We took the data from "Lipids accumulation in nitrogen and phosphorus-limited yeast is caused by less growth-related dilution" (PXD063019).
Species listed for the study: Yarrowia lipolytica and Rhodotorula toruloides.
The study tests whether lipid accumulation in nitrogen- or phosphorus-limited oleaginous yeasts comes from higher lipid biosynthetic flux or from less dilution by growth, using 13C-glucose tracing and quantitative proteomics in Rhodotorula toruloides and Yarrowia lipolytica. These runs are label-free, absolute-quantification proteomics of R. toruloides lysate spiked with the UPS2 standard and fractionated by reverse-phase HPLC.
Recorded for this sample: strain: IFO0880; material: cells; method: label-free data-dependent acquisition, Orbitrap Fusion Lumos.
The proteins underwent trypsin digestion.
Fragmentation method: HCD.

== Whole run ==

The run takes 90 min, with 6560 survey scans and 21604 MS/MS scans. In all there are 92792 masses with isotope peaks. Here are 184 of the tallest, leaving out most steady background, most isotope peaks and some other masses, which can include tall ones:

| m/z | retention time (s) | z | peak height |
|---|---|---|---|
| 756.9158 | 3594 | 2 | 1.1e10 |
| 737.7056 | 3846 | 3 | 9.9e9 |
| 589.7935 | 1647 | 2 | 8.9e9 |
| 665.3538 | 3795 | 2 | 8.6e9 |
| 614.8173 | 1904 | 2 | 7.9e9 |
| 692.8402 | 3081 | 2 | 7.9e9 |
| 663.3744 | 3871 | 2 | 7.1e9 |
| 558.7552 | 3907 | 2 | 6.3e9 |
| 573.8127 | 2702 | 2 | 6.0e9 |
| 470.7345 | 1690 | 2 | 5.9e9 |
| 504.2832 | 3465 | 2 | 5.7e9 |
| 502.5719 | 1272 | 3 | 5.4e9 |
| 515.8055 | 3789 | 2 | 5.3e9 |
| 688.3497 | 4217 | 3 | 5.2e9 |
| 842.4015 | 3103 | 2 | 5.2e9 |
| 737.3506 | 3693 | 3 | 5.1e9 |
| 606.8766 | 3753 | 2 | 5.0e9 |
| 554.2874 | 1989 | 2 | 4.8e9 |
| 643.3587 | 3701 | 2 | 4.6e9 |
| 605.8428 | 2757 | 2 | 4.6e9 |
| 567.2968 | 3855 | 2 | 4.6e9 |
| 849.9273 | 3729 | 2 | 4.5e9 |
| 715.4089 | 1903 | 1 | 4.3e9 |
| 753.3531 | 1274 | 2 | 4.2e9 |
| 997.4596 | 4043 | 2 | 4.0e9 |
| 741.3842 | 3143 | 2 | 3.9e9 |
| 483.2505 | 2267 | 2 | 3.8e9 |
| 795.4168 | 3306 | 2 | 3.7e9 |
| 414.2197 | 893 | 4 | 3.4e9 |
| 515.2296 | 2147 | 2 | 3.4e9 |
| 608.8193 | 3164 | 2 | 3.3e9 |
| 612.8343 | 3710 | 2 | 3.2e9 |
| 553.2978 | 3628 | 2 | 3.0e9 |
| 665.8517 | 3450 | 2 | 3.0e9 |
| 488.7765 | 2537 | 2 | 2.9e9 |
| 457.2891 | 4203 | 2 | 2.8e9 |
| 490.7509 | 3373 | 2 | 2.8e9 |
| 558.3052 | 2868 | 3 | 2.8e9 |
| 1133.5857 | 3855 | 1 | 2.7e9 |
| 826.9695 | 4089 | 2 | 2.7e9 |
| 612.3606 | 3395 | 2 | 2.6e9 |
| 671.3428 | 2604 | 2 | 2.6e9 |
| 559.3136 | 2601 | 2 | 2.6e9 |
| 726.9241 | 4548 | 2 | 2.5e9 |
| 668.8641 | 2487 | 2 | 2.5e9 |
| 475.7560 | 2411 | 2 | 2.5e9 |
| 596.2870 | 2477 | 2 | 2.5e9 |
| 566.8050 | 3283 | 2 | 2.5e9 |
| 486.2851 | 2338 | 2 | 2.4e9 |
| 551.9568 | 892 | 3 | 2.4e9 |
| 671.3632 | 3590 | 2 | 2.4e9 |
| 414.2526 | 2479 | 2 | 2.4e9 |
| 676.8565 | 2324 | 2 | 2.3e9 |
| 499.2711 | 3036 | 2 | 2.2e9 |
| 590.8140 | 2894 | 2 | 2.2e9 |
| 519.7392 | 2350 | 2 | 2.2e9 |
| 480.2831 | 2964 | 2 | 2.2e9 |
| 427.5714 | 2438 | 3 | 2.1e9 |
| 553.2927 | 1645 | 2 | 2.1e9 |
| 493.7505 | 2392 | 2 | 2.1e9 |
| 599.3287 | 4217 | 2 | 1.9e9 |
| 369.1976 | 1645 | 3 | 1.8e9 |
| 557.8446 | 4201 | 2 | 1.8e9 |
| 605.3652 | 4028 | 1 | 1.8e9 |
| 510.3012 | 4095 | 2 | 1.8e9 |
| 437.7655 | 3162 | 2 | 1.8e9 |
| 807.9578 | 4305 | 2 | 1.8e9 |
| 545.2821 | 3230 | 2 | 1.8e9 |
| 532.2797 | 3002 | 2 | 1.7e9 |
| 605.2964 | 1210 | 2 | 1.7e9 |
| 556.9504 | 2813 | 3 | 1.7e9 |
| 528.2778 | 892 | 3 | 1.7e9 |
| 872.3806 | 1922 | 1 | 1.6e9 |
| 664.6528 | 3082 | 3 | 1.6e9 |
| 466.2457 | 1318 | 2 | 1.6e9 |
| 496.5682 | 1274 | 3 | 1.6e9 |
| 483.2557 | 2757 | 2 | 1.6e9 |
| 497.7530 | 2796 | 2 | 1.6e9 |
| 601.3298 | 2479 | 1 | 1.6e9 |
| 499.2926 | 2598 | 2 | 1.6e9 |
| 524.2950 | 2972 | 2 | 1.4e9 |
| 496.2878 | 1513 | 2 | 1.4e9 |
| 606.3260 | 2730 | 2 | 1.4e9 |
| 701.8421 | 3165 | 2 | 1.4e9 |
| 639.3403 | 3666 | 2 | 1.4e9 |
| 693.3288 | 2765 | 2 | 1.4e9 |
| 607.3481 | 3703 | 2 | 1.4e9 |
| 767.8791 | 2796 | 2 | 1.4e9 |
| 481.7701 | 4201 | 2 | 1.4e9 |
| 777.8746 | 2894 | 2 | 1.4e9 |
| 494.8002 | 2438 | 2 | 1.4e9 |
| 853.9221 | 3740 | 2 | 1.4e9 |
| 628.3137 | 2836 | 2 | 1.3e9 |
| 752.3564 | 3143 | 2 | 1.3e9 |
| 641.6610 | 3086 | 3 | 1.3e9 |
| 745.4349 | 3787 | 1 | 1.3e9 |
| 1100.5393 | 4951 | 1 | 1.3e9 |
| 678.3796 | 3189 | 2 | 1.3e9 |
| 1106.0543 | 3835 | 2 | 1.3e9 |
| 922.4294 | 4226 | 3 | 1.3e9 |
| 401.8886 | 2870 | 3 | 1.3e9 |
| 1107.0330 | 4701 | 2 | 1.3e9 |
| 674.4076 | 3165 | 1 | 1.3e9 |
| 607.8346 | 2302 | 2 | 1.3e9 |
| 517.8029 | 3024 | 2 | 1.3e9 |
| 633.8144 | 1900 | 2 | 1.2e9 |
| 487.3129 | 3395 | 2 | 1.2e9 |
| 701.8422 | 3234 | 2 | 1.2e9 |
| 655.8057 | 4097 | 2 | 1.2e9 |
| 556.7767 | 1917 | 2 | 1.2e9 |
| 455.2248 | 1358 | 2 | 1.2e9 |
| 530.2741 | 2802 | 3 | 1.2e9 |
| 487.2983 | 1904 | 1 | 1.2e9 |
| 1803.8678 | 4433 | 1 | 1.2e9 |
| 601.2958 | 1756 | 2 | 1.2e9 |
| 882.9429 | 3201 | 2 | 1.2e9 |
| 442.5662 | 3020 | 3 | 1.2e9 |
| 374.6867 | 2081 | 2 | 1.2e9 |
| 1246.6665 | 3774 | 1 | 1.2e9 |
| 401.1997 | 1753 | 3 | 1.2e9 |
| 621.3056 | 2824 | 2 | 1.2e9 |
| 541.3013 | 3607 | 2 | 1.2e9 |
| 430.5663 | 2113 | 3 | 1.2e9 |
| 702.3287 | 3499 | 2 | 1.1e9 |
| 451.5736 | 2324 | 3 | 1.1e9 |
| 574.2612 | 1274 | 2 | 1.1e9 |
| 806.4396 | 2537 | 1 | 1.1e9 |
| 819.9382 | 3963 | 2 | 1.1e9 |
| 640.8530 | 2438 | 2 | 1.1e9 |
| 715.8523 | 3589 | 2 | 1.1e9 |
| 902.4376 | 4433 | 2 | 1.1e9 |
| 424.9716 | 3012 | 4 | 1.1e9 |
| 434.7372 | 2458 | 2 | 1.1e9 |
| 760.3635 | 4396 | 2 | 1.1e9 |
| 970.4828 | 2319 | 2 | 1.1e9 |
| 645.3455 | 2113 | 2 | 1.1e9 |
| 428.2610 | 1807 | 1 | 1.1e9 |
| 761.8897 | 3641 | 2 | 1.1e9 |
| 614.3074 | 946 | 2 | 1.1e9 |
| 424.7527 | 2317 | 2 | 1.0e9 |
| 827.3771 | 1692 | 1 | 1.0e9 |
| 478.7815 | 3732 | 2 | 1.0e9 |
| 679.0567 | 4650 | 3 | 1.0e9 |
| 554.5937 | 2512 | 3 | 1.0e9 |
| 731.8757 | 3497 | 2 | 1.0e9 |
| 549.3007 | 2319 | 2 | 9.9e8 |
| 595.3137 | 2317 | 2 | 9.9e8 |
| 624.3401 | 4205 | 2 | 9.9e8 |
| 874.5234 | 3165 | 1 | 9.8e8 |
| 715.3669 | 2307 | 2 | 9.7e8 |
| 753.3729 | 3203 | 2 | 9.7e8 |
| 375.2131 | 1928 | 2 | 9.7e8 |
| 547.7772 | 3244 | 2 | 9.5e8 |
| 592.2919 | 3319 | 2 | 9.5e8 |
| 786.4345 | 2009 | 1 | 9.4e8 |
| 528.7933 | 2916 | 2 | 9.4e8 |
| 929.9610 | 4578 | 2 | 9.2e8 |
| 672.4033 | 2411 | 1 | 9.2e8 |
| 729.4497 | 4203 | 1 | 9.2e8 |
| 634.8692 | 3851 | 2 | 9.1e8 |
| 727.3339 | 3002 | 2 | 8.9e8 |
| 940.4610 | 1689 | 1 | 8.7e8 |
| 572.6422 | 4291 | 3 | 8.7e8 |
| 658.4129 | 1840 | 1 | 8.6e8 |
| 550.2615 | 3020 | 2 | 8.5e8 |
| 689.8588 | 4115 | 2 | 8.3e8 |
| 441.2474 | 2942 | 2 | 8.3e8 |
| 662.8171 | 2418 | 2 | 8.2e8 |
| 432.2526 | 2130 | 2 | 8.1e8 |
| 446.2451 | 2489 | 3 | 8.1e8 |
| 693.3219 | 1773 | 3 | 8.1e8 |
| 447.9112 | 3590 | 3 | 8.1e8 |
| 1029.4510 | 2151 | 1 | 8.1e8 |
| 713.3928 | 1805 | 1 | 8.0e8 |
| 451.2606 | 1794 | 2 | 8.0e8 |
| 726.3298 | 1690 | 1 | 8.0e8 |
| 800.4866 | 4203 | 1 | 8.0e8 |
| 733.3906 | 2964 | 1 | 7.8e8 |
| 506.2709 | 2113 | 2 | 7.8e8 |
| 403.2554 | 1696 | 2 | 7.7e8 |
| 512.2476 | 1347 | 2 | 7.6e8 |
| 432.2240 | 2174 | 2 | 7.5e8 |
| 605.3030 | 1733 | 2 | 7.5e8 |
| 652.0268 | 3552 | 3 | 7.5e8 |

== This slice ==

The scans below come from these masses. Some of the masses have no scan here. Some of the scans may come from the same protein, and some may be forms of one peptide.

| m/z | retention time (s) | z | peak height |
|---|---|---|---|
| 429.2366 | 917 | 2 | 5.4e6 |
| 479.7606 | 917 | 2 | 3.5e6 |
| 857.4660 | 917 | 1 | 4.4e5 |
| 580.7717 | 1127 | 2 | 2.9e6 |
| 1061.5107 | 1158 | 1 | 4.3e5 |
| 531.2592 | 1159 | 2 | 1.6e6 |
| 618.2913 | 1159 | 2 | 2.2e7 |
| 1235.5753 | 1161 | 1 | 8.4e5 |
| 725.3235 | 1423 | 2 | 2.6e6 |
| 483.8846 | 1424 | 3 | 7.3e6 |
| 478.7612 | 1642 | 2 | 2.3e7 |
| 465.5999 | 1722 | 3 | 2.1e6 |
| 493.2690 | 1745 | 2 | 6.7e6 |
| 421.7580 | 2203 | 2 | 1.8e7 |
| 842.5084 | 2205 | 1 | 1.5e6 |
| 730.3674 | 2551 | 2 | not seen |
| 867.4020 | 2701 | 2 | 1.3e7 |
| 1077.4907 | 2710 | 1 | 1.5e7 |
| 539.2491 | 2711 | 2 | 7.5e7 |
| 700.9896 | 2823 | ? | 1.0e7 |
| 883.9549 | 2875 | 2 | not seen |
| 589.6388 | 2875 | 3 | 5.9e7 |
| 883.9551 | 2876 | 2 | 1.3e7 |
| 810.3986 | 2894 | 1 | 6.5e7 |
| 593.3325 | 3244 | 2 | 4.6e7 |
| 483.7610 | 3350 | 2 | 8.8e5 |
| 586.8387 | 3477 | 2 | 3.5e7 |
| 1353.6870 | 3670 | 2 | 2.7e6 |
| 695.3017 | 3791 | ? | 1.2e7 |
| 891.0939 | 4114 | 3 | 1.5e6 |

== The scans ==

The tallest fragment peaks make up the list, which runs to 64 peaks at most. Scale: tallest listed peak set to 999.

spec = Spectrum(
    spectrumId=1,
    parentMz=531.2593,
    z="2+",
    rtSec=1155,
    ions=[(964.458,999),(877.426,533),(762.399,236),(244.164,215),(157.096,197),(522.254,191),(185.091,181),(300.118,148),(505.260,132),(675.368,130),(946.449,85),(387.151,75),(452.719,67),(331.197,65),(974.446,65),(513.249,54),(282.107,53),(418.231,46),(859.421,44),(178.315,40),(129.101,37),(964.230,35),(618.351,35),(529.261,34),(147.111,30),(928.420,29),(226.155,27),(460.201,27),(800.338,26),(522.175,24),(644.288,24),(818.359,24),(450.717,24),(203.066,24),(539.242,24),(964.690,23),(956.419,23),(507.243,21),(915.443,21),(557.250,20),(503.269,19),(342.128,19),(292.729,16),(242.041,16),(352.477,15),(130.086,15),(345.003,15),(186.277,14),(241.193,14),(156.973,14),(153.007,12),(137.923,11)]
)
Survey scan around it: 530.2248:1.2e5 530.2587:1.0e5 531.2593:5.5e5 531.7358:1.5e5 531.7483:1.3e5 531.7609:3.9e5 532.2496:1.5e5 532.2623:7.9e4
ID: PSDSGLSSSPK 0.99
Protein: Adenosine kinase (FGENESH: predicted gene_1.17, A0A0K3CAI2)
Interpreted peaks:
964.458	y10
877.426	y9
762.399	y8
244.164	y2
157.096	a2
522.254	p-H2O++
185.091	b2
300.118	b3
505.260	y5
675.368	y7
946.449	y10-H2O
387.151	b4
331.197	y3
282.107	b3-H2O
418.231	y4
859.421	y9-H2O
129.101	y1-H2O
618.351	y6
529.261	a6
147.111	y1
226.155	y2-H2O
800.338	b9-H2O
644.288	b7
818.359	b9
203.066	SD internal
539.242	b6-H2O
557.250	b6
130.086	y1-NH3

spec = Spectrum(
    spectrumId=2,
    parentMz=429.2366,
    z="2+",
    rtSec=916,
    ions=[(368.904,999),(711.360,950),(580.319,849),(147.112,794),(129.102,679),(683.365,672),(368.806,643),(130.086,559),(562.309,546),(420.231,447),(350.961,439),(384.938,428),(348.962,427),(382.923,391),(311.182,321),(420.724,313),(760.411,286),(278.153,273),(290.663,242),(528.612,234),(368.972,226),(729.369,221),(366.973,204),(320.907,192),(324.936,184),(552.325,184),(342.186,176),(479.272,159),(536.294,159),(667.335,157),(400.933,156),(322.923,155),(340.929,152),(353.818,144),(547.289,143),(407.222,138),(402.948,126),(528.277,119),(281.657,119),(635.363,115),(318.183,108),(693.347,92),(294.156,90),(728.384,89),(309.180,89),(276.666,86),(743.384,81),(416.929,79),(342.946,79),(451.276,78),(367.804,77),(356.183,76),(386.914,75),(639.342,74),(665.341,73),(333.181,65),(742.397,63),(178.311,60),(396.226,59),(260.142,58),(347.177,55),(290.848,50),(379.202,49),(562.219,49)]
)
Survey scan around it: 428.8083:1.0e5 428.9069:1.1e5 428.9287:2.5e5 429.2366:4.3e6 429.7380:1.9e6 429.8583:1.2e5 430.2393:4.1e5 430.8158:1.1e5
ID: PGRPATMK 0.98
Protein: BY PROTMAP: gi|342319282|gb|EGU11231.1| Metallopeptidase MepB [Rhodotorula glutinis ATCC 204091] (FGENESH: predicted gene_1.795, A0A0K3C5I1)
Interpreted peaks:
711.360	b7
580.319	b6
147.112	y1
129.102	y1-H2O
683.365	a7
130.086	y1-NH3
562.309	b6-H2O
420.231	p-H2O++
311.182	b3
420.724	p-NH3++
760.411	y7
278.153	y2
290.663	b6++
552.325	a6
479.272	b5
547.289	y5
281.657	b6-H2O++
693.347	b7-H2O
294.156	b3-NH3
743.384	y7-NH3
451.276	a5
356.183	b7++
742.397	y7-H2O
260.142	y2-H2O
347.177	b7-H2O++
379.202	y3

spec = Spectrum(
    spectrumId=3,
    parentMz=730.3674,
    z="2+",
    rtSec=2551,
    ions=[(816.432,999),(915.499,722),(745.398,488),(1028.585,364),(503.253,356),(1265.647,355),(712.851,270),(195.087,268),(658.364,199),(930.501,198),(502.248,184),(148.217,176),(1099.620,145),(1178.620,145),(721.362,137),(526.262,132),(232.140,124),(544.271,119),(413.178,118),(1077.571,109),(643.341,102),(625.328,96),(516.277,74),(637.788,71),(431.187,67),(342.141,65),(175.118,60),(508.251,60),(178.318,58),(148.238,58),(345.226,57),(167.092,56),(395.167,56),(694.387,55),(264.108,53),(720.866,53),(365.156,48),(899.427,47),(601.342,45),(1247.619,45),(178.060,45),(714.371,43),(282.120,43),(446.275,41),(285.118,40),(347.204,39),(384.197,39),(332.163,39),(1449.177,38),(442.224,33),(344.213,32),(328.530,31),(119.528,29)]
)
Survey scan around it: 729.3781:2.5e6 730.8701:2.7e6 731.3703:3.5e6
ID: GHSTFGQAIDVATR 0.99
Protein: ribonuclease Z (AAT19DRAFT_9446, A0A2T0A267)
Interpreted peaks:
1265.647	y12
195.087	b2
930.501	y9
1178.620	y11
721.362	p-H2O++
544.271	y5-NH3
1077.571	y10
175.118	y1
167.092	a2
264.108	b3-H2O
365.156	b4-H2O
899.427	b9
282.120	b3
446.275	y4
347.204	y3

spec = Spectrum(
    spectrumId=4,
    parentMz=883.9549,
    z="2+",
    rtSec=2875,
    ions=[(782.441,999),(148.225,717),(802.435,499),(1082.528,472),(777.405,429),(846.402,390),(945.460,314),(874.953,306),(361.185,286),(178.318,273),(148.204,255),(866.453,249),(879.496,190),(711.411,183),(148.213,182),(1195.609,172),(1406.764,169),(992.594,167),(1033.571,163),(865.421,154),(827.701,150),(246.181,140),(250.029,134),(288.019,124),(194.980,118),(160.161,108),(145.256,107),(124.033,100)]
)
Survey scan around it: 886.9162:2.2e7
ID: NVSGTLLHVTPTADGER 0.90
Protein: ribonuclease Z (AAT19DRAFT_9446, A0A2T0A267)
Interpreted peaks:
1082.528	y10
777.405	y15++
846.402	y8
945.460	y9
874.953	p-H2O++
361.185	y3
1195.609	y11

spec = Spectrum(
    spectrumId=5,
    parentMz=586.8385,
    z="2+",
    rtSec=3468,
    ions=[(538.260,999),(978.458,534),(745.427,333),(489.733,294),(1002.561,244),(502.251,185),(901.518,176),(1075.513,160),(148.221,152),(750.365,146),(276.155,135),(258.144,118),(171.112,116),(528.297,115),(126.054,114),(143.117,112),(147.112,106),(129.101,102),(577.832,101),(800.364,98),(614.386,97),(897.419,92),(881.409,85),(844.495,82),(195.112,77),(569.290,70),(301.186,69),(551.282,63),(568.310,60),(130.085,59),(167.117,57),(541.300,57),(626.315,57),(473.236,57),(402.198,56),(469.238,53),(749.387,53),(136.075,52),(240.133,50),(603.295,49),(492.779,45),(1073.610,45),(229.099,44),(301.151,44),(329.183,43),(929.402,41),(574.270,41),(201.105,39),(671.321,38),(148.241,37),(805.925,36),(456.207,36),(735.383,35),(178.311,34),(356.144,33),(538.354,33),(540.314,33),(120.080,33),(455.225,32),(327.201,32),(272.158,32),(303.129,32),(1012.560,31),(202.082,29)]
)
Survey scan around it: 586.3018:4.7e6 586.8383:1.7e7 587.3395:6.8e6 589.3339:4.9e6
ID: VATGVMTVLGPK 0.99
Protein: Putative sphingosine hydroxylase (FGENESH: predicted gene_7.195, A0A0K3CDY7)
Interpreted peaks:
745.427	y7
1002.561	y10
901.518	y9
258.144	TGV internal
171.112	b2
528.297	y11-H2O++
143.117	a2
147.112	y1
129.101	y1-H2O
577.832	p-H2O++
614.386	y6
844.495	y8
301.186	y3
130.085	y1-NH3
240.133	TGV-H2O internal
492.779	y10-H2O++
1073.610	y11
329.183	b4
272.158	b3

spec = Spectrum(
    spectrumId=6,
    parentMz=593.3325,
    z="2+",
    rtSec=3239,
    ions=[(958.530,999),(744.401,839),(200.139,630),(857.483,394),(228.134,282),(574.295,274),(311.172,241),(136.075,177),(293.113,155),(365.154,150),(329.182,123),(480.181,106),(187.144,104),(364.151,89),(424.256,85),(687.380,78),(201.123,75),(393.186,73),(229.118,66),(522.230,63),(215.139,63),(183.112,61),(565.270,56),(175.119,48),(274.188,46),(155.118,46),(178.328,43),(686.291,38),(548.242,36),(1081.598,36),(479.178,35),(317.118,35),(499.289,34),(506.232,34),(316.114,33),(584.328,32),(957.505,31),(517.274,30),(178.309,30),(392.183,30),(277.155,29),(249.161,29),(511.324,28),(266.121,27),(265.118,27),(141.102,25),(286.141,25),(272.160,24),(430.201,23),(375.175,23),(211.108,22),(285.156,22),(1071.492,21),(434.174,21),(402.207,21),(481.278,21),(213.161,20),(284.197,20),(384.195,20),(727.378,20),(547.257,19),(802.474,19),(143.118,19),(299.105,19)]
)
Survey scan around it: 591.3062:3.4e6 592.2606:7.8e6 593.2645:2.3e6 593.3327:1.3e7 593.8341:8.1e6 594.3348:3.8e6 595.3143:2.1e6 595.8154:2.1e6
ID: NITIGIGNEVR 0.99
Protein: BY PROTMAP: gi|647395598|emb|CDR37148.1| RHTO0S02e11232g1_1 [Rhodosporidium toruloides] (FGENESH: predicted gene_1.97, A0A0K3CAR4)
Interpreted peaks:
958.530	y9
744.401	y7
200.139	a2
857.483	y8
228.134	b2
574.295	y5
311.172	b3-H2O
329.182	b3
187.144	IT-CO internal
424.256	b4-H2O
687.380	y6
201.123	EV-CO internal
229.118	EV internal
215.139	IT internal
175.119	y1
274.188	y2
499.289	b5
584.328	p-H2O++
517.274	y4
272.160	TIG internal
211.108	b2-NH3
285.156	IGN internal
481.278	b5-H2O
284.197	IGI internal
727.378	y7-NH3

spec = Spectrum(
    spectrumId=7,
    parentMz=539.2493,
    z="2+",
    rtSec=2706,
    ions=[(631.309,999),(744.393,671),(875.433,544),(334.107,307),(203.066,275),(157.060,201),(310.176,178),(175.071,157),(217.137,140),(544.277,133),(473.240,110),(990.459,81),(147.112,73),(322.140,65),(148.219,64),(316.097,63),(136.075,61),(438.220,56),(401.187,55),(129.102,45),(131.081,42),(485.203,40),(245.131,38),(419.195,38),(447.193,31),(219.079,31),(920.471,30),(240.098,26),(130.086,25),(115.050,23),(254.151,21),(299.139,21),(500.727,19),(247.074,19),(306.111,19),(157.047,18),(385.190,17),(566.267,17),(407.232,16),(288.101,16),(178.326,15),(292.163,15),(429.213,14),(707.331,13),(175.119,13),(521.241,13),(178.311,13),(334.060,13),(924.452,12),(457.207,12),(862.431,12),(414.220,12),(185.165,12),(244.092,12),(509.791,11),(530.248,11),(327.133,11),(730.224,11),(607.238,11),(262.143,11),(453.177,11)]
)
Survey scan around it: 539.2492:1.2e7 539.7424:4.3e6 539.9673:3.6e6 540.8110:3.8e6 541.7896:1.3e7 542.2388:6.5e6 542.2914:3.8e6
ID: SDMISAYYK 0.99
Protein: Proline iminopeptidase (AAT19DRAFT_8952, A0A2T0AIR6)
Interpreted peaks:
631.309	y5
744.393	y6
875.433	y7
334.107	b3
203.066	b2
310.176	y2
175.071	a2
217.137	MI-CO internal
544.277	y4
473.240	y3
990.459	y8
147.112	y1
322.140	SAY internal
316.097	b3-H2O
136.075	immonium Y
438.220	y7++
129.102	y1-H2O
485.203	SAYY internal
245.131	MI internal
419.195	a4
447.193	b4
219.079	DM-CO internal
130.086	y1-NH3
299.139	YY-CO internal
247.074	DM internal
306.111	a3
429.213	y7-H2O++
530.248	p-H2O++
327.133	YY internal

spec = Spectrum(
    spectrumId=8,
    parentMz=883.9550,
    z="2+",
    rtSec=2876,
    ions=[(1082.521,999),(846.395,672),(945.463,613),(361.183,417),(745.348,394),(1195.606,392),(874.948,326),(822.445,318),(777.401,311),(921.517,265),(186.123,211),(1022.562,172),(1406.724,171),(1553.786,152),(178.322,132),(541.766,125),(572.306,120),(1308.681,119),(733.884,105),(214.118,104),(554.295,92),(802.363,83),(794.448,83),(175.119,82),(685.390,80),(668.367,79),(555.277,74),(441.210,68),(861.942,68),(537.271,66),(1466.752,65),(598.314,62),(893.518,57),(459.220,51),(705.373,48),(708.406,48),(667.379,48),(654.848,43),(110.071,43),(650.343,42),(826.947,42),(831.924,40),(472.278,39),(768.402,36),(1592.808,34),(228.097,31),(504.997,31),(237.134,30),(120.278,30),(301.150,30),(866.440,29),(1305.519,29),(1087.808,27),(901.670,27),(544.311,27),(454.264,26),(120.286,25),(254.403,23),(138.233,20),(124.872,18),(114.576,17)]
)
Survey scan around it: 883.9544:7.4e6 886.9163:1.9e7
Same precursor as scan 4 and at about the same time. Shared peaks include that scan's y3, y8, y9, y10, y11 and y15++.
ID: NVSGTLLHVTPTADGER 0.99
Protein: ribonuclease Z (AAT19DRAFT_9446, A0A2T0A267)
Interpreted peaks:
1082.521	y10
846.395	y8
945.463	y9
361.183	y3
745.348	y7
1195.606	y11
874.948	p-H2O++
822.445	b8
777.401	y15++
921.517	b9
186.123	a2
1022.562	b10
1406.724	b14
1553.786	y15
541.766	y10++
572.306	b6
1308.681	y12
733.884	y14++
214.118	b2
554.295	b6-H2O
794.448	a8
175.119	y1
685.390	b7
668.367	b7-NH3
555.277	b6-NH3
441.210	b5-H2O
1466.752	y14
598.314	y11++
893.518	a9
459.220	b5
705.373	y13++
667.379	b7-H2O
654.848	y12++
110.071	immonium H
768.402	y15-H2O++
1592.808	b16
237.134	HV internal
301.150	b3
544.311	a6

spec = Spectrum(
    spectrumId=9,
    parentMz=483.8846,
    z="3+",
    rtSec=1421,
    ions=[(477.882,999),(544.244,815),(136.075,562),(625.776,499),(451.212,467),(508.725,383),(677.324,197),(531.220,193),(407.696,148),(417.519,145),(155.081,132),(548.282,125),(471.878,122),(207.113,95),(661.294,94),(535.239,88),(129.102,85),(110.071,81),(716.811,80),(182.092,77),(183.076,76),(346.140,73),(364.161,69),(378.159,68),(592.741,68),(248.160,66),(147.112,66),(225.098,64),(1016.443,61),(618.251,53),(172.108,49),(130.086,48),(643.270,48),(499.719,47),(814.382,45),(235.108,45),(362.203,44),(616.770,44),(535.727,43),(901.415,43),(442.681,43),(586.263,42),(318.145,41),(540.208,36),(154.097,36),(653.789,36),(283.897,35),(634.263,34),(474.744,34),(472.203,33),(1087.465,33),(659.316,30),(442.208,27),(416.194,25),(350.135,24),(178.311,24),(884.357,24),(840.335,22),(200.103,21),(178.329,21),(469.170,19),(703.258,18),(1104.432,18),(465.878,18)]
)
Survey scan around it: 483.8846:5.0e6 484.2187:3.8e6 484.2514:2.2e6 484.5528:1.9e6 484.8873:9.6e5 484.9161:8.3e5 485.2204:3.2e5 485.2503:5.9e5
ID: QAYADSHEWNTK 0.99
Protein: Adenosine kinase (FGENESH: predicted gene_1.17, A0A0K3CAI2)
Interpreted peaks:
477.882	p-H2O+++
544.244	y9++
136.075	immonium Y
625.776	y10++
451.212	y7++
508.725	y8++
677.324	y5
531.220	b5-H2O
407.696	y6++
417.519	y10+++
548.282	y4
207.113	AY-CO internal
661.294	y11++
535.239	y9-H2O++
129.102	y1-H2O
110.071	immonium H
182.092	b2-H2O
183.076	b2-NH3
346.140	b3-NH3
378.159	b7-H2O++
592.741	b10-H2O++
248.160	y2
147.112	y1
225.098	SH internal
1016.443	y8
618.251	b6-H2O
172.108	a2
130.086	y1-NH3
643.270	b11-H2O++
499.719	y8-H2O++
814.382	y6
235.108	AY internal
362.203	y3
616.770	y10-H2O++
901.415	y7
442.681	b8-H2O++
659.316	y5-H2O
442.208	y7-H2O++
416.194	b4-H2O
350.135	YAD internal
884.357	b8-H2O
200.103	b2
469.170	DSHE internal

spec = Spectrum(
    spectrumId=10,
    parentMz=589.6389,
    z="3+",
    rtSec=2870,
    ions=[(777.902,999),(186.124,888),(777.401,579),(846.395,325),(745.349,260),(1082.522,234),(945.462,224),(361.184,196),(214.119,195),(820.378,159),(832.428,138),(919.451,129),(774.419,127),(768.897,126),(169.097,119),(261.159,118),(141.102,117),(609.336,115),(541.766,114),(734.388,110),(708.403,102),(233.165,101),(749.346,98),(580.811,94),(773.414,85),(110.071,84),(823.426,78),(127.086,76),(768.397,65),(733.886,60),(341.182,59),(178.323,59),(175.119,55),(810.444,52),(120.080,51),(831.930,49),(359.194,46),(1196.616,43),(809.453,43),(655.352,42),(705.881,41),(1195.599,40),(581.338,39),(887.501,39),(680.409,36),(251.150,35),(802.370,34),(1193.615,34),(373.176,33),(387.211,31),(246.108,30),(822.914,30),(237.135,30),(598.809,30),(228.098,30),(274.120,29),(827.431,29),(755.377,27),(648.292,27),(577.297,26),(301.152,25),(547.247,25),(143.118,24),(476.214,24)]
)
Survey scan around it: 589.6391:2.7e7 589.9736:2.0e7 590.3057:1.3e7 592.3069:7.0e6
Same neutral mass as scan 4, at another charge and at about the same time. Shared peaks include scan 4's y3, y8, y9, y10, y11 and y15++.
ID: NVSGTLLHVTPTADGER 0.99
Protein: ribonuclease Z (AAT19DRAFT_9446, A0A2T0A267)
Interpreted peaks:
777.902	y15++ isotope
186.124	a2
777.401	y15++
846.395	y8
745.349	y7
1082.522	y10
945.462	y9
361.184	y3
214.119	b2
541.766	y10++
110.071	immonium H
768.397	y15-H2O++
733.886	y14++
175.119	y1
359.194	SGTL internal
1195.599	y11
251.150	LH internal
373.176	y7++
246.108	SGT internal
237.135	HV internal
228.098	SGT-H2O internal
648.292	y6
301.152	b3
547.247	y5
476.214	y4

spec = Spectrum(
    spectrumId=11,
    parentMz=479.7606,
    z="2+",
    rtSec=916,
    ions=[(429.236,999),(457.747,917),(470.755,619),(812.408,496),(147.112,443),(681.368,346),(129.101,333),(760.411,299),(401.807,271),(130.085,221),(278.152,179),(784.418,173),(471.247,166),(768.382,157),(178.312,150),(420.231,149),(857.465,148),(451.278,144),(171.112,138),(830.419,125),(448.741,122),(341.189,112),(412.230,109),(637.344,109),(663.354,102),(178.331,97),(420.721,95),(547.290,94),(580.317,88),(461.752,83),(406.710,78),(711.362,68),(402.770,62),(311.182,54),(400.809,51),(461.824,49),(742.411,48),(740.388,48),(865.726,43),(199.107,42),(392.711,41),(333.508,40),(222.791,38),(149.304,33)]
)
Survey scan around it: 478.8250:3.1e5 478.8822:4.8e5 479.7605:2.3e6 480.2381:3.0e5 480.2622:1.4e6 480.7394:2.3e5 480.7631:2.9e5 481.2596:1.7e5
Compared with scan 2, the neutral mass is about 101.05 Da heavier. The two peak together, so the shorter may have broken off the longer in the ion source. The peaks in common include that scan's y1, y2, y5 and y7. Shifted by that mass, divided by the ion's charge: scan 2's b3 to 412.230 (b4 here), b5 to 580.317 (b6 here), b6 to 681.368 (b7 here), b6++ to 341.189 (b7++ here), b7 to 812.408 (b8 here).
ID: TPGRPATMK 0.99
Protein: BY PROTMAP: gi|342319282|gb|EGU11231.1| Metallopeptidase MepB [Rhodotorula glutinis ATCC 204091] (FGENESH: predicted gene_1.795, A0A0K3C5I1)
Interpreted peaks:
429.236	y8++
470.755	p-H2O++
812.408	b8
147.112	y1
681.368	b7
129.101	y1-H2O
760.411	y7
130.085	y1-NH3
278.152	y2
471.247	p-NH3++
420.231	y8-H2O++
857.465	y8
171.112	a2
341.189	b7++
412.230	b4
663.354	b7-H2O
420.721	y8-NH3++
547.290	y5
580.317	b6
406.710	b8++
311.182	PGR internal
199.107	b2

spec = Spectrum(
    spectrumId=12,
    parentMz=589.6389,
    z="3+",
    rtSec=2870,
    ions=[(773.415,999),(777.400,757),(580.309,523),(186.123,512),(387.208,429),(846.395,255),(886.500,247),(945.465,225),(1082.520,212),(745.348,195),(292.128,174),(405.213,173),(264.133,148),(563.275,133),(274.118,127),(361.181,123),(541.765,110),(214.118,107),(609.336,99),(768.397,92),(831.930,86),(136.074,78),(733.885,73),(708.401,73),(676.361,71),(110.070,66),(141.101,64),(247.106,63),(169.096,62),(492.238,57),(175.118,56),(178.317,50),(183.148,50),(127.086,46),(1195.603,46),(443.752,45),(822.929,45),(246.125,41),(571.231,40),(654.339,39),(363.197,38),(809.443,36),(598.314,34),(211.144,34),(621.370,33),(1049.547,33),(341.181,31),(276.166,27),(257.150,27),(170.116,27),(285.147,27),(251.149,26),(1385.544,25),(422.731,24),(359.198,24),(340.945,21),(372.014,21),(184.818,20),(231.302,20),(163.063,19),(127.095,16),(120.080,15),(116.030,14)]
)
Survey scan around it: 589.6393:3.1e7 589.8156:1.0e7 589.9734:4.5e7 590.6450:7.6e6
The same precursor as scan 10 and at about the same time. Recurring here: that scan's y7, y8, y9, y10, y10++, y11, y14++ and y15++.
ID: NVSGTLLHVTPTADGER 0.99
Protein: ribonuclease Z (AAT19DRAFT_9446, A0A2T0A267)
Interpreted peaks:
777.400	y15++
186.123	a2
846.395	y8
945.465	y9
1082.520	y10
745.348	y7
361.181	y3
541.765	y10++
214.118	b2
768.397	y15-H2O++
733.885	y14++
110.070	immonium H
175.118	y1
1195.603	y11
598.314	y11++

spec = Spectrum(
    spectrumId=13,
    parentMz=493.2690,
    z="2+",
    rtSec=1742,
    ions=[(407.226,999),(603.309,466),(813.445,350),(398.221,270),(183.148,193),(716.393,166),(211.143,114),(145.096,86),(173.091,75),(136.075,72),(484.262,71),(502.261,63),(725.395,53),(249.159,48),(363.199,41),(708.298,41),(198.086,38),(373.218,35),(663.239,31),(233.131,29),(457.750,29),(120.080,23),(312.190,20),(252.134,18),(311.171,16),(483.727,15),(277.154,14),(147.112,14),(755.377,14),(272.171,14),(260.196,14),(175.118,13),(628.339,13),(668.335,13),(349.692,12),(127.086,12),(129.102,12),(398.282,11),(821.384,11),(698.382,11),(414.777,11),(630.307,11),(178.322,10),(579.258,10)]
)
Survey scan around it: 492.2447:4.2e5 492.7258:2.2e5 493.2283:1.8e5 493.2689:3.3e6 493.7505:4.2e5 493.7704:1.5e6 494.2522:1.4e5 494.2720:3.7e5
ID: ATPLTETPR 0.99
Protein: Eukaryotic mitochondrial regulator protein-domain containing protein (FGENESH: predicted gene_17.77, A0A0K3CQU3)
Interpreted peaks:
407.226	y7++
603.309	y5
813.445	y7
398.221	y7-H2O++
183.148	PL-CO internal
716.393	y6
211.143	PL internal
145.096	a2
173.091	b2
484.262	p-H2O++
502.261	y4
373.218	y3
457.750	y8++
312.190	TPL internal
252.134	b3-H2O
272.171	y2
175.118	y1
349.692	y6-H2O++
698.382	y6-H2O

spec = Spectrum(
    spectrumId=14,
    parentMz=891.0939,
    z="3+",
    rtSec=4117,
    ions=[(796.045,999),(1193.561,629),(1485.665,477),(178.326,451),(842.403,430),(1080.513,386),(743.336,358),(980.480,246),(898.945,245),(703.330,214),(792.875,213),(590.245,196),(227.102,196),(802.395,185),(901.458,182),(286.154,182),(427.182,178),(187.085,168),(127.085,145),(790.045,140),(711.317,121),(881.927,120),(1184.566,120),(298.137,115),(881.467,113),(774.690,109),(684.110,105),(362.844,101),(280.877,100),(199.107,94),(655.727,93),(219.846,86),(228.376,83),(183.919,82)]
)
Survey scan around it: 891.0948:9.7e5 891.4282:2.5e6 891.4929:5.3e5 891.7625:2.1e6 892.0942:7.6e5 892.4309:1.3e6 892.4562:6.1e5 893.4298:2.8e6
ID: VWPEAEYIVVPDAGHSAM[+15.9949]EQGIEK 0.90
Protein: Proline iminopeptidase (AAT19DRAFT_8952, A0A2T0AIR6)
Interpreted peaks:
796.045	y22+++
1193.561	y22++
1485.665	y14
842.403	y16++
1080.513	y20++
743.336	y14++
980.480	y18++
898.945	y17++
703.330	PEAEYI internal
792.875	y15++
590.245	PEAEY internal
227.102	PE internal
286.154	b2
427.182	PEAE internal
1184.566	y22-H2O++
298.137	PEA internal
199.107	PE-CO internal

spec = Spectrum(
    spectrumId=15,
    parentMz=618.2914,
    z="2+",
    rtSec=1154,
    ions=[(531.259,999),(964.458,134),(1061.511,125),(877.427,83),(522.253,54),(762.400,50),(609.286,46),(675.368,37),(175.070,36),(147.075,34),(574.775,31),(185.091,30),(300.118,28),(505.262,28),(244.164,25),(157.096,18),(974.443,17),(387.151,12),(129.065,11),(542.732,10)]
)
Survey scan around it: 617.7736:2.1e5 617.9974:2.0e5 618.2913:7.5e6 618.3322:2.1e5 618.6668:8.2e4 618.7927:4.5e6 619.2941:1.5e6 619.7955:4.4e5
Compared with scan 1, this peptide measures about 174.06 Da heavier. The two peak together, so the shorter may have broken off the longer in the ion source. Shared peaks include scan 1's y2, y5, y7, y8, y9 and y10.
ID: SSPSDSGLSSSPK 0.99
Protein: Adenosine kinase (FGENESH: predicted gene_1.17, A0A0K3CAI2)
Interpreted peaks:
531.259	y11++
964.458	y10
1061.511	y11
877.427	y9
522.253	y11-H2O++
762.400	y8
609.286	p-H2O++
675.368	y7
175.070	b2
147.075	a2
574.775	y12++
185.091	SP internal
300.118	PSD internal
505.262	y5
244.164	y2
157.096	SP-CO internal
387.151	SPSD internal

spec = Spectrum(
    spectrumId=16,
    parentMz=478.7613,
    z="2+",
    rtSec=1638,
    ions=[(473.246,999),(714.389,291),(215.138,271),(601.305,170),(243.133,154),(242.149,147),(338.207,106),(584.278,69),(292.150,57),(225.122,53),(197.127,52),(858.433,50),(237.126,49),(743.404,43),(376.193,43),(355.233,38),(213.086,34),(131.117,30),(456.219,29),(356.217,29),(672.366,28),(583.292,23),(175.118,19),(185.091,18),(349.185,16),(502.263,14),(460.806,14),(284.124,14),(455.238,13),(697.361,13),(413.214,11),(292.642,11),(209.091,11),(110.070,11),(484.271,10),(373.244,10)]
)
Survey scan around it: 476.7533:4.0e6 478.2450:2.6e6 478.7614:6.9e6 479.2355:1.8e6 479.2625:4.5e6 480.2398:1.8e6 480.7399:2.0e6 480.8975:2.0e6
ID: EILQPGGSR 0.95
Protein: BY PROTMAP: gi|342319282|gb|EGU11231.1| Metallopeptidase MepB [Rhodotorula glutinis ATCC 204091] (FGENESH: predicted gene_1.795, A0A0K3C5I1)
Interpreted peaks:
473.246	y5
714.389	y7
215.138	a2
601.305	y6
243.133	b2
242.149	LQ internal
338.207	b3-H2O
584.278	y6-NH3
292.150	y6-H2O++
225.122	b2-H2O
237.126	y5++
376.193	y4
355.233	ILQ internal
456.219	y5-NH3
356.217	b3
583.292	y6-H2O
175.118	y1
349.185	y7-NH3++
455.238	y5-H2O
697.361	y7-NH3
292.642	y6-NH3++
484.271	b4

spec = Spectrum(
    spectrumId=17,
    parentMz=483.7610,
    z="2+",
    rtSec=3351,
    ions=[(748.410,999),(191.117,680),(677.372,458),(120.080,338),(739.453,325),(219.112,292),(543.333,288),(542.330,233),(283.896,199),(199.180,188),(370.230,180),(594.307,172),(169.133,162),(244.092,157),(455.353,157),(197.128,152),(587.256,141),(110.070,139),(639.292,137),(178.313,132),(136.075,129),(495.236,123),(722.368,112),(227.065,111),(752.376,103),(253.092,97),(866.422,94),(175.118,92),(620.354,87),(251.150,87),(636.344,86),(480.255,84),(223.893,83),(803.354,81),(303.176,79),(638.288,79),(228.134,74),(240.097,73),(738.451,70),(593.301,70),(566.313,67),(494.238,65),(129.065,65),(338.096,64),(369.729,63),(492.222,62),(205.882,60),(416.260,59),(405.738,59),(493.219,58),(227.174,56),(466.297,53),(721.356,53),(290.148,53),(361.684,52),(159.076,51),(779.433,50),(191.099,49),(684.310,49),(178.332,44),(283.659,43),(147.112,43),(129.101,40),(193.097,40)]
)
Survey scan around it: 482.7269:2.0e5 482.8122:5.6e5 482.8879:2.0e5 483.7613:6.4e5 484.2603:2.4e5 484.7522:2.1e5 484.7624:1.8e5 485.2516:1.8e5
ID: AFAGGFLGAR 0.99
Protein: Adenosine kinase (FGENESH: predicted gene_1.17, A0A0K3CAI2)
Interpreted peaks:
748.410	y8
191.117	a2
677.372	y7
120.080	immonium F
219.112	b2
175.118	y1
620.354	y6
303.176	y3
416.260	y4
721.356	b8
290.148	b3

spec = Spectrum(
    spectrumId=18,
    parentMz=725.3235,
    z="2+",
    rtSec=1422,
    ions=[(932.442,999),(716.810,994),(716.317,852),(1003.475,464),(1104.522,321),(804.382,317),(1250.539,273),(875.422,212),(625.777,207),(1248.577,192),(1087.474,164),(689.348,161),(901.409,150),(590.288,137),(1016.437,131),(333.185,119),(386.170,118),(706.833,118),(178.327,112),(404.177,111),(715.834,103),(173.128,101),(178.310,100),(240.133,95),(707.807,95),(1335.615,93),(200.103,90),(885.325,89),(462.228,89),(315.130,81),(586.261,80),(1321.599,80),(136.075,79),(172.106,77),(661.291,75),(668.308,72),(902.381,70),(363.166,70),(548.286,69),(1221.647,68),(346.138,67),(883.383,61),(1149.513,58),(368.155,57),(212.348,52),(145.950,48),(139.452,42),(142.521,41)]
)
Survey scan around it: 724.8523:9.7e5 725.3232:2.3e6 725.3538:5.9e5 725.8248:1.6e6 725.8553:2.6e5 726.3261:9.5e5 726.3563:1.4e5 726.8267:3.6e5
The same neutral mass as scan 9, in a different charge state and at about the same time. The peaks in common include that scan's b2, y4, y7, y8, y10++ and y11++.
ID: QAYADSHEWNTK 0.99
Protein: Adenosine kinase (FGENESH: predicted gene_1.17, A0A0K3CAI2)
Interpreted peaks:
716.810	p-NH3++
716.317	p-H2O++
1250.539	y10
625.777	y10++
1087.474	y9
901.409	y7
1016.437	y8
200.103	b2
885.325	b8-NH3
1321.599	y11
136.075	immonium Y
172.106	a2
661.291	y11++
902.381	b8
363.166	b3
548.286	y4
346.138	b3-NH3

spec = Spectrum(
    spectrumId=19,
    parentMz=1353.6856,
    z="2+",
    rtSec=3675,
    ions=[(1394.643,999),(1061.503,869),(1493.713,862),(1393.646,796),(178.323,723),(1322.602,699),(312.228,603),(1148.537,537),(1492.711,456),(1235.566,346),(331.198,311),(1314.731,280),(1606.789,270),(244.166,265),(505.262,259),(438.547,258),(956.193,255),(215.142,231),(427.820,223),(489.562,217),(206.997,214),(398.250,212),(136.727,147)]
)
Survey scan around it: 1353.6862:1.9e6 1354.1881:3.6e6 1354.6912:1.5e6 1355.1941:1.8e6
Compared with scan 15, this peptide measures about 1470.79 Da heavier. The peaks in common include that scan's y2, y5 and y11.
ID: LVVITQGSDSTIVASSSPSDSGLSSSPK 0.90
Protein: Adenosine kinase (FGENESH: predicted gene_1.17, A0A0K3CAI2)
Interpreted peaks:
1394.643	y15 isotope
1061.503	y11
1393.646	y15
1322.602	y14
312.228	b3
1148.537	y12
1492.711	y16
1235.566	y13
331.198	y3
244.166	y2
505.262	y5

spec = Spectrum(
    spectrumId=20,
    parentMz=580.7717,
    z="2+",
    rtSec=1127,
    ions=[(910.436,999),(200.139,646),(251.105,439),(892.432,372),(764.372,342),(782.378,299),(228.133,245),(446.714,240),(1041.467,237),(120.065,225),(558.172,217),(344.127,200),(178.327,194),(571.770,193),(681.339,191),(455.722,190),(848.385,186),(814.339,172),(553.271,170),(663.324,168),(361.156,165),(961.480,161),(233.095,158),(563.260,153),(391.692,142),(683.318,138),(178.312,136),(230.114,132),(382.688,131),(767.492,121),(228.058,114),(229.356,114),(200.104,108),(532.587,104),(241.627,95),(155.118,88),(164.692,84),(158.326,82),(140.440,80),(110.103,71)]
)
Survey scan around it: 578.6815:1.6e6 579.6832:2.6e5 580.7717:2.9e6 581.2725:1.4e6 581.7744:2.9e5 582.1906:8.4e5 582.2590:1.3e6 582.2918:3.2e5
ID: NISHTQTQMT 0.99
Protein: Mini-chromosome maintenance complex-binding protein (Rt10032_c16g5595, A0A511KMH3)
Interpreted peaks:
910.436	b8
200.139	a2
251.105	y2
892.432	b8-H2O
764.372	b7-H2O
782.378	b7
228.133	b2
446.714	b8-H2O++
1041.467	b9
120.065	y1
571.770	p-H2O++
455.722	b8++
553.271	b5
663.324	b6-H2O
361.156	y3-H2O
233.095	y2-H2O
391.692	b7++
230.114	TQ internal
382.688	b7-H2O++

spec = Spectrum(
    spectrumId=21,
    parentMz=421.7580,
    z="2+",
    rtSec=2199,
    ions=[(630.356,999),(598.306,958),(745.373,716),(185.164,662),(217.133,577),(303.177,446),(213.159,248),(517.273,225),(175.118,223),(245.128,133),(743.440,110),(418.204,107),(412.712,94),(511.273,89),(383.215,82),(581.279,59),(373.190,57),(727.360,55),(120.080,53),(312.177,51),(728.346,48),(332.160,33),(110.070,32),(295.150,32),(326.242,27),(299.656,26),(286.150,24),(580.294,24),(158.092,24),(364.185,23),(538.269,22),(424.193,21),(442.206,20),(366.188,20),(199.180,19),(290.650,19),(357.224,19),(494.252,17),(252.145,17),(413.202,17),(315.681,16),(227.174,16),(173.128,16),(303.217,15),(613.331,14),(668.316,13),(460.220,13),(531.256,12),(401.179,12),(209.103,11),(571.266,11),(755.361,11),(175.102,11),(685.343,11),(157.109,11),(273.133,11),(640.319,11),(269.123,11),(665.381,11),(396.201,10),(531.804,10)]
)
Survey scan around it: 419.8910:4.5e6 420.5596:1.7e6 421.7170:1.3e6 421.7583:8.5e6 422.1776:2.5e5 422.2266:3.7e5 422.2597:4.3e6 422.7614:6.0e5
ID: VILVDQR 0.95
Protein: Proline iminopeptidase (AAT19DRAFT_8952, A0A2T0AIR6)
Interpreted peaks:
630.356	y5
185.164	a2
303.177	y2
213.159	b2
517.273	y4
175.118	y1
743.440	y6
418.204	y3
326.242	b3
286.150	y2-NH3
158.092	y1-NH3
199.180	IL-CO internal
315.681	y5++
227.174	IL internal
613.331	y5-NH3
401.179	y3-NH3
157.109	y1-H2O

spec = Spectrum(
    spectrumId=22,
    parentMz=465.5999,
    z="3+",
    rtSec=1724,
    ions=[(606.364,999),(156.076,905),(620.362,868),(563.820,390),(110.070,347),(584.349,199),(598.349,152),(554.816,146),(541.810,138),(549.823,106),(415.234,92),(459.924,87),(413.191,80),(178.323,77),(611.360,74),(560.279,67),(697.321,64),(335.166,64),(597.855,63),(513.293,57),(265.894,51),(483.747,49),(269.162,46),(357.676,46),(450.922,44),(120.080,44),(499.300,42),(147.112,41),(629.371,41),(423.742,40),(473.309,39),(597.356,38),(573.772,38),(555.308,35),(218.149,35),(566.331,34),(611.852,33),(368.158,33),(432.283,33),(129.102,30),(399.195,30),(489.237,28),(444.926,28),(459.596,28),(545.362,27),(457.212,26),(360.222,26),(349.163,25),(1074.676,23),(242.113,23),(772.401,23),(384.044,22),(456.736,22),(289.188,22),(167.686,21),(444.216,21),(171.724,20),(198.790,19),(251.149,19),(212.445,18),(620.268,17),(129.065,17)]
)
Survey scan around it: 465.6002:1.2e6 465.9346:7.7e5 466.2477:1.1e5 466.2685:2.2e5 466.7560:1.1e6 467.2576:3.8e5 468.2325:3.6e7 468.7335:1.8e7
ID: RSGTSALRPVTIH 0.99
Protein: Mini-chromosome maintenance complex-binding protein (Rt10032_c16g5595, A0A511KMH3)
Interpreted peaks:
156.076	y1
620.362	b12++
563.820	b11++
110.070	immonium H
554.816	b11-H2O++
415.234	b8++
459.924	p-NH3+++
611.360	b12-H2O++
560.279	b6
513.293	b10++
269.162	y2
555.308	b11-NH3++
566.331	y5
611.852	b12-NH3++
489.237	b5
459.596	p-H2O+++
251.149	y2-H2O

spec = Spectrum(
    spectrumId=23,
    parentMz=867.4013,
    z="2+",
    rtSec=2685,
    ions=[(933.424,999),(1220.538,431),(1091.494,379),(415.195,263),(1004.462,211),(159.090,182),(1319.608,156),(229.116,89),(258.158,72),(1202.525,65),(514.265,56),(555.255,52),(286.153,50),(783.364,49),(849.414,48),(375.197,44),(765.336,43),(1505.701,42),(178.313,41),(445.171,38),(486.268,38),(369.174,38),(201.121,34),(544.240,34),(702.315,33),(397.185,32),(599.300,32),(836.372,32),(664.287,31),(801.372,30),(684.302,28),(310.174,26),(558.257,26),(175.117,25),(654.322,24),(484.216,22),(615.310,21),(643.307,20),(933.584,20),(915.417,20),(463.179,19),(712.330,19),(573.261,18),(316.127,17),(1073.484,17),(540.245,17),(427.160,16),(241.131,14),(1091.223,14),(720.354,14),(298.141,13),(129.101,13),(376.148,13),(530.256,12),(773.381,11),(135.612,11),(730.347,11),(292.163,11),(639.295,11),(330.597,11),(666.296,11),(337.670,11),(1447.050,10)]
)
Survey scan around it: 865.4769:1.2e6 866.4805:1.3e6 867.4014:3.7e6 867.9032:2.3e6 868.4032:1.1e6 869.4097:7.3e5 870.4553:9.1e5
ID: VEWVESAPATSSDAER 0.99
Protein: Nucleolar rRNA processing-related protein (AAT19DRAFT_14889, A0A2T0A9E1)
Interpreted peaks:
933.424	y9
1220.538	y12
1091.494	y11
415.195	b3
1004.462	y10
159.090	immonium W
1319.608	y13
229.116	b2
1202.525	y12-H2O
514.265	b4
286.153	y2-H2O
783.364	b7-H2O
375.197	y3
765.336	y7
486.268	a4
201.121	a2
544.240	EWVE internal
397.185	b3-H2O
836.372	y8
664.287	y6
801.372	b7
175.117	y1
615.310	a5
643.307	b5
915.417	y9-H2O
712.330	b6-H2O
316.127	EW internal
1073.484	y11-H2O
773.381	a7
730.347	b6

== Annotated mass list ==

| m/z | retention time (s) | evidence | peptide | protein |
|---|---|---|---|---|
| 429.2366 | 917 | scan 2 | PGRPATMK | BY PROTMAP: gi|342319282|gb|EGU11231.1| Metallopeptidase MepB [Rhodotorula glutinis ATCC 204091] (A0A0K3C5I1) |
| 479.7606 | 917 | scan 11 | TPGRPATMK | BY PROTMAP: gi|342319282|gb|EGU11231.1| Metallopeptidase MepB [Rhodotorula glutinis ATCC 204091] (A0A0K3C5I1) |
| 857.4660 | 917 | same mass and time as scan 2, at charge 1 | PGRPATMK | BY PROTMAP: gi|342319282|gb|EGU11231.1| Metallopeptidase MepB [Rhodotorula glutinis ATCC 204091] (A0A0K3C5I1) |
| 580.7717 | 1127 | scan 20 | NISHTQTQMT | Mini-chromosome maintenance complex-binding protein (A0A511KMH3) |
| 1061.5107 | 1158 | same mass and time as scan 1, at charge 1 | PSDSGLSSSPK | Adenosine kinase (A0A0K3CAI2) |
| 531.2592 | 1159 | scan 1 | PSDSGLSSSPK | Adenosine kinase (A0A0K3CAI2) |
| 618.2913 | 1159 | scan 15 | SSPSDSGLSSSPK | Adenosine kinase (A0A0K3CAI2) |
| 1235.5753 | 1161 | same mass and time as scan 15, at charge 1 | SSPSDSGLSSSPK | Adenosine kinase (A0A0K3CAI2) |
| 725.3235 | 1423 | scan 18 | QAYADSHEWNTK | Adenosine kinase (A0A0K3CAI2) |
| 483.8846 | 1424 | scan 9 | QAYADSHEWNTK | Adenosine kinase (A0A0K3CAI2) |
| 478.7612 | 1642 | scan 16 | EILQPGGSR | BY PROTMAP: gi|342319282|gb|EGU11231.1| Metallopeptidase MepB [Rhodotorula glutinis ATCC 204091] (A0A0K3C5I1) |
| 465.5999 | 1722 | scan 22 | RSGTSALRPVTIH | Mini-chromosome maintenance complex-binding protein (A0A511KMH3) |
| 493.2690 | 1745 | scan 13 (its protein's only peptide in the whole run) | ATPLTETPR | Eukaryotic mitochondrial regulator protein-domain containing protein (A0A0K3CQU3) (rests on one peptide) |
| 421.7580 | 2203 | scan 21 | VILVDQR | Proline iminopeptidase (A0A2T0AIR6) |
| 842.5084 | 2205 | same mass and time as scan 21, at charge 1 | VILVDQR | Proline iminopeptidase (A0A2T0AIR6) |
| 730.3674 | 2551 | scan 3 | GHSTFGQAIDVATR | ribonuclease Z (A0A2T0A267) |
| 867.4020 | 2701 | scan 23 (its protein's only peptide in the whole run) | VEWVESAPATSSDAER | Nucleolar rRNA processing-related protein (A0A2T0A9E1) (rests on one peptide) |
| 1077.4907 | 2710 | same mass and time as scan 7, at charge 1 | SDMISAYYK | Proline iminopeptidase (A0A2T0AIR6) |
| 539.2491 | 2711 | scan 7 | SDMISAYYK | Proline iminopeptidase (A0A2T0AIR6) |
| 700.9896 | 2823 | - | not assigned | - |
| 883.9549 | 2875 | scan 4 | NVSGTLLHVTPTADGER | ribonuclease Z (A0A2T0A267) |
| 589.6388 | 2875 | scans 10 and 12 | NVSGTLLHVTPTADGER | ribonuclease Z (A0A2T0A267) |
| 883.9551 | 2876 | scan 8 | NVSGTLLHVTPTADGER | ribonuclease Z (A0A2T0A267) |
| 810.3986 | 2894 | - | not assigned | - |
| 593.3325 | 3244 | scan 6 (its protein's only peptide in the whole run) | NITIGIGNEVR | BY PROTMAP: gi|647395598|emb|CDR37148.1| RHTO0S02e11232g1_1 [Rhodosporidium toruloides] (A0A0K3CAR4) (rests on one peptide) |
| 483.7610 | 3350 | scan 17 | AFAGGFLGAR | Adenosine kinase (A0A0K3CAI2) |
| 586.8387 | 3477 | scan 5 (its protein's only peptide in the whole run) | VATGVMTVLGPK | Putative sphingosine hydroxylase (A0A0K3CDY7) (rests on one peptide) |
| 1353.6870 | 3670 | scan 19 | LVVITQGSDSTIVASSSPSDSGLSSSPK | Adenosine kinase (A0A0K3CAI2) |
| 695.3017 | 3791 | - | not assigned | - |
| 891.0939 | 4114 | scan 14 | VWPEAEYIVVPDAGHSAM[+15.9949]EQGIEK | Proline iminopeptidase (A0A2T0AIR6) |

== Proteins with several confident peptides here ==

- Scans 1, 9, 15, 17, 18 and 19: 5 peptides of Adenosine kinase (FGENESH: predicted gene_1.17, A0A0K3CAI2). These scans cover residues 224-235, 257-284 and 305-314 of its 350 residues.
- Scans 2, 11 and 16: 3 peptides of BY PROTMAP: gi|342319282|gb|EGU11231.1| Metallopeptidase MepB [Rhodotorula glutinis ATCC 204091] (FGENESH: predicted gene_1.795, A0A0K3C5I1). These scans cover residues 525-533 and 717-725 of its 1268 residues.
- Scans 3, 4, 8, 10 and 12: 2 peptides of ribonuclease Z (AAT19DRAFT_9446, A0A2T0A267). These scans cover residues 626-642 and 853-866 of its 954 residues.
- Scans 7, 14 and 21: 3 peptides of Proline iminopeptidase (AAT19DRAFT_8952, A0A2T0AIR6). These scans cover residues 91-97, 202-210 and 311-334 of its 347 residues.
- Scans 20 and 22: 2 peptides of Mini-chromosome maintenance complex-binding protein (Rt10032_c16g5595, A0A511KMH3). These scans cover residues 617-629 and 661-670 of its 859 residues.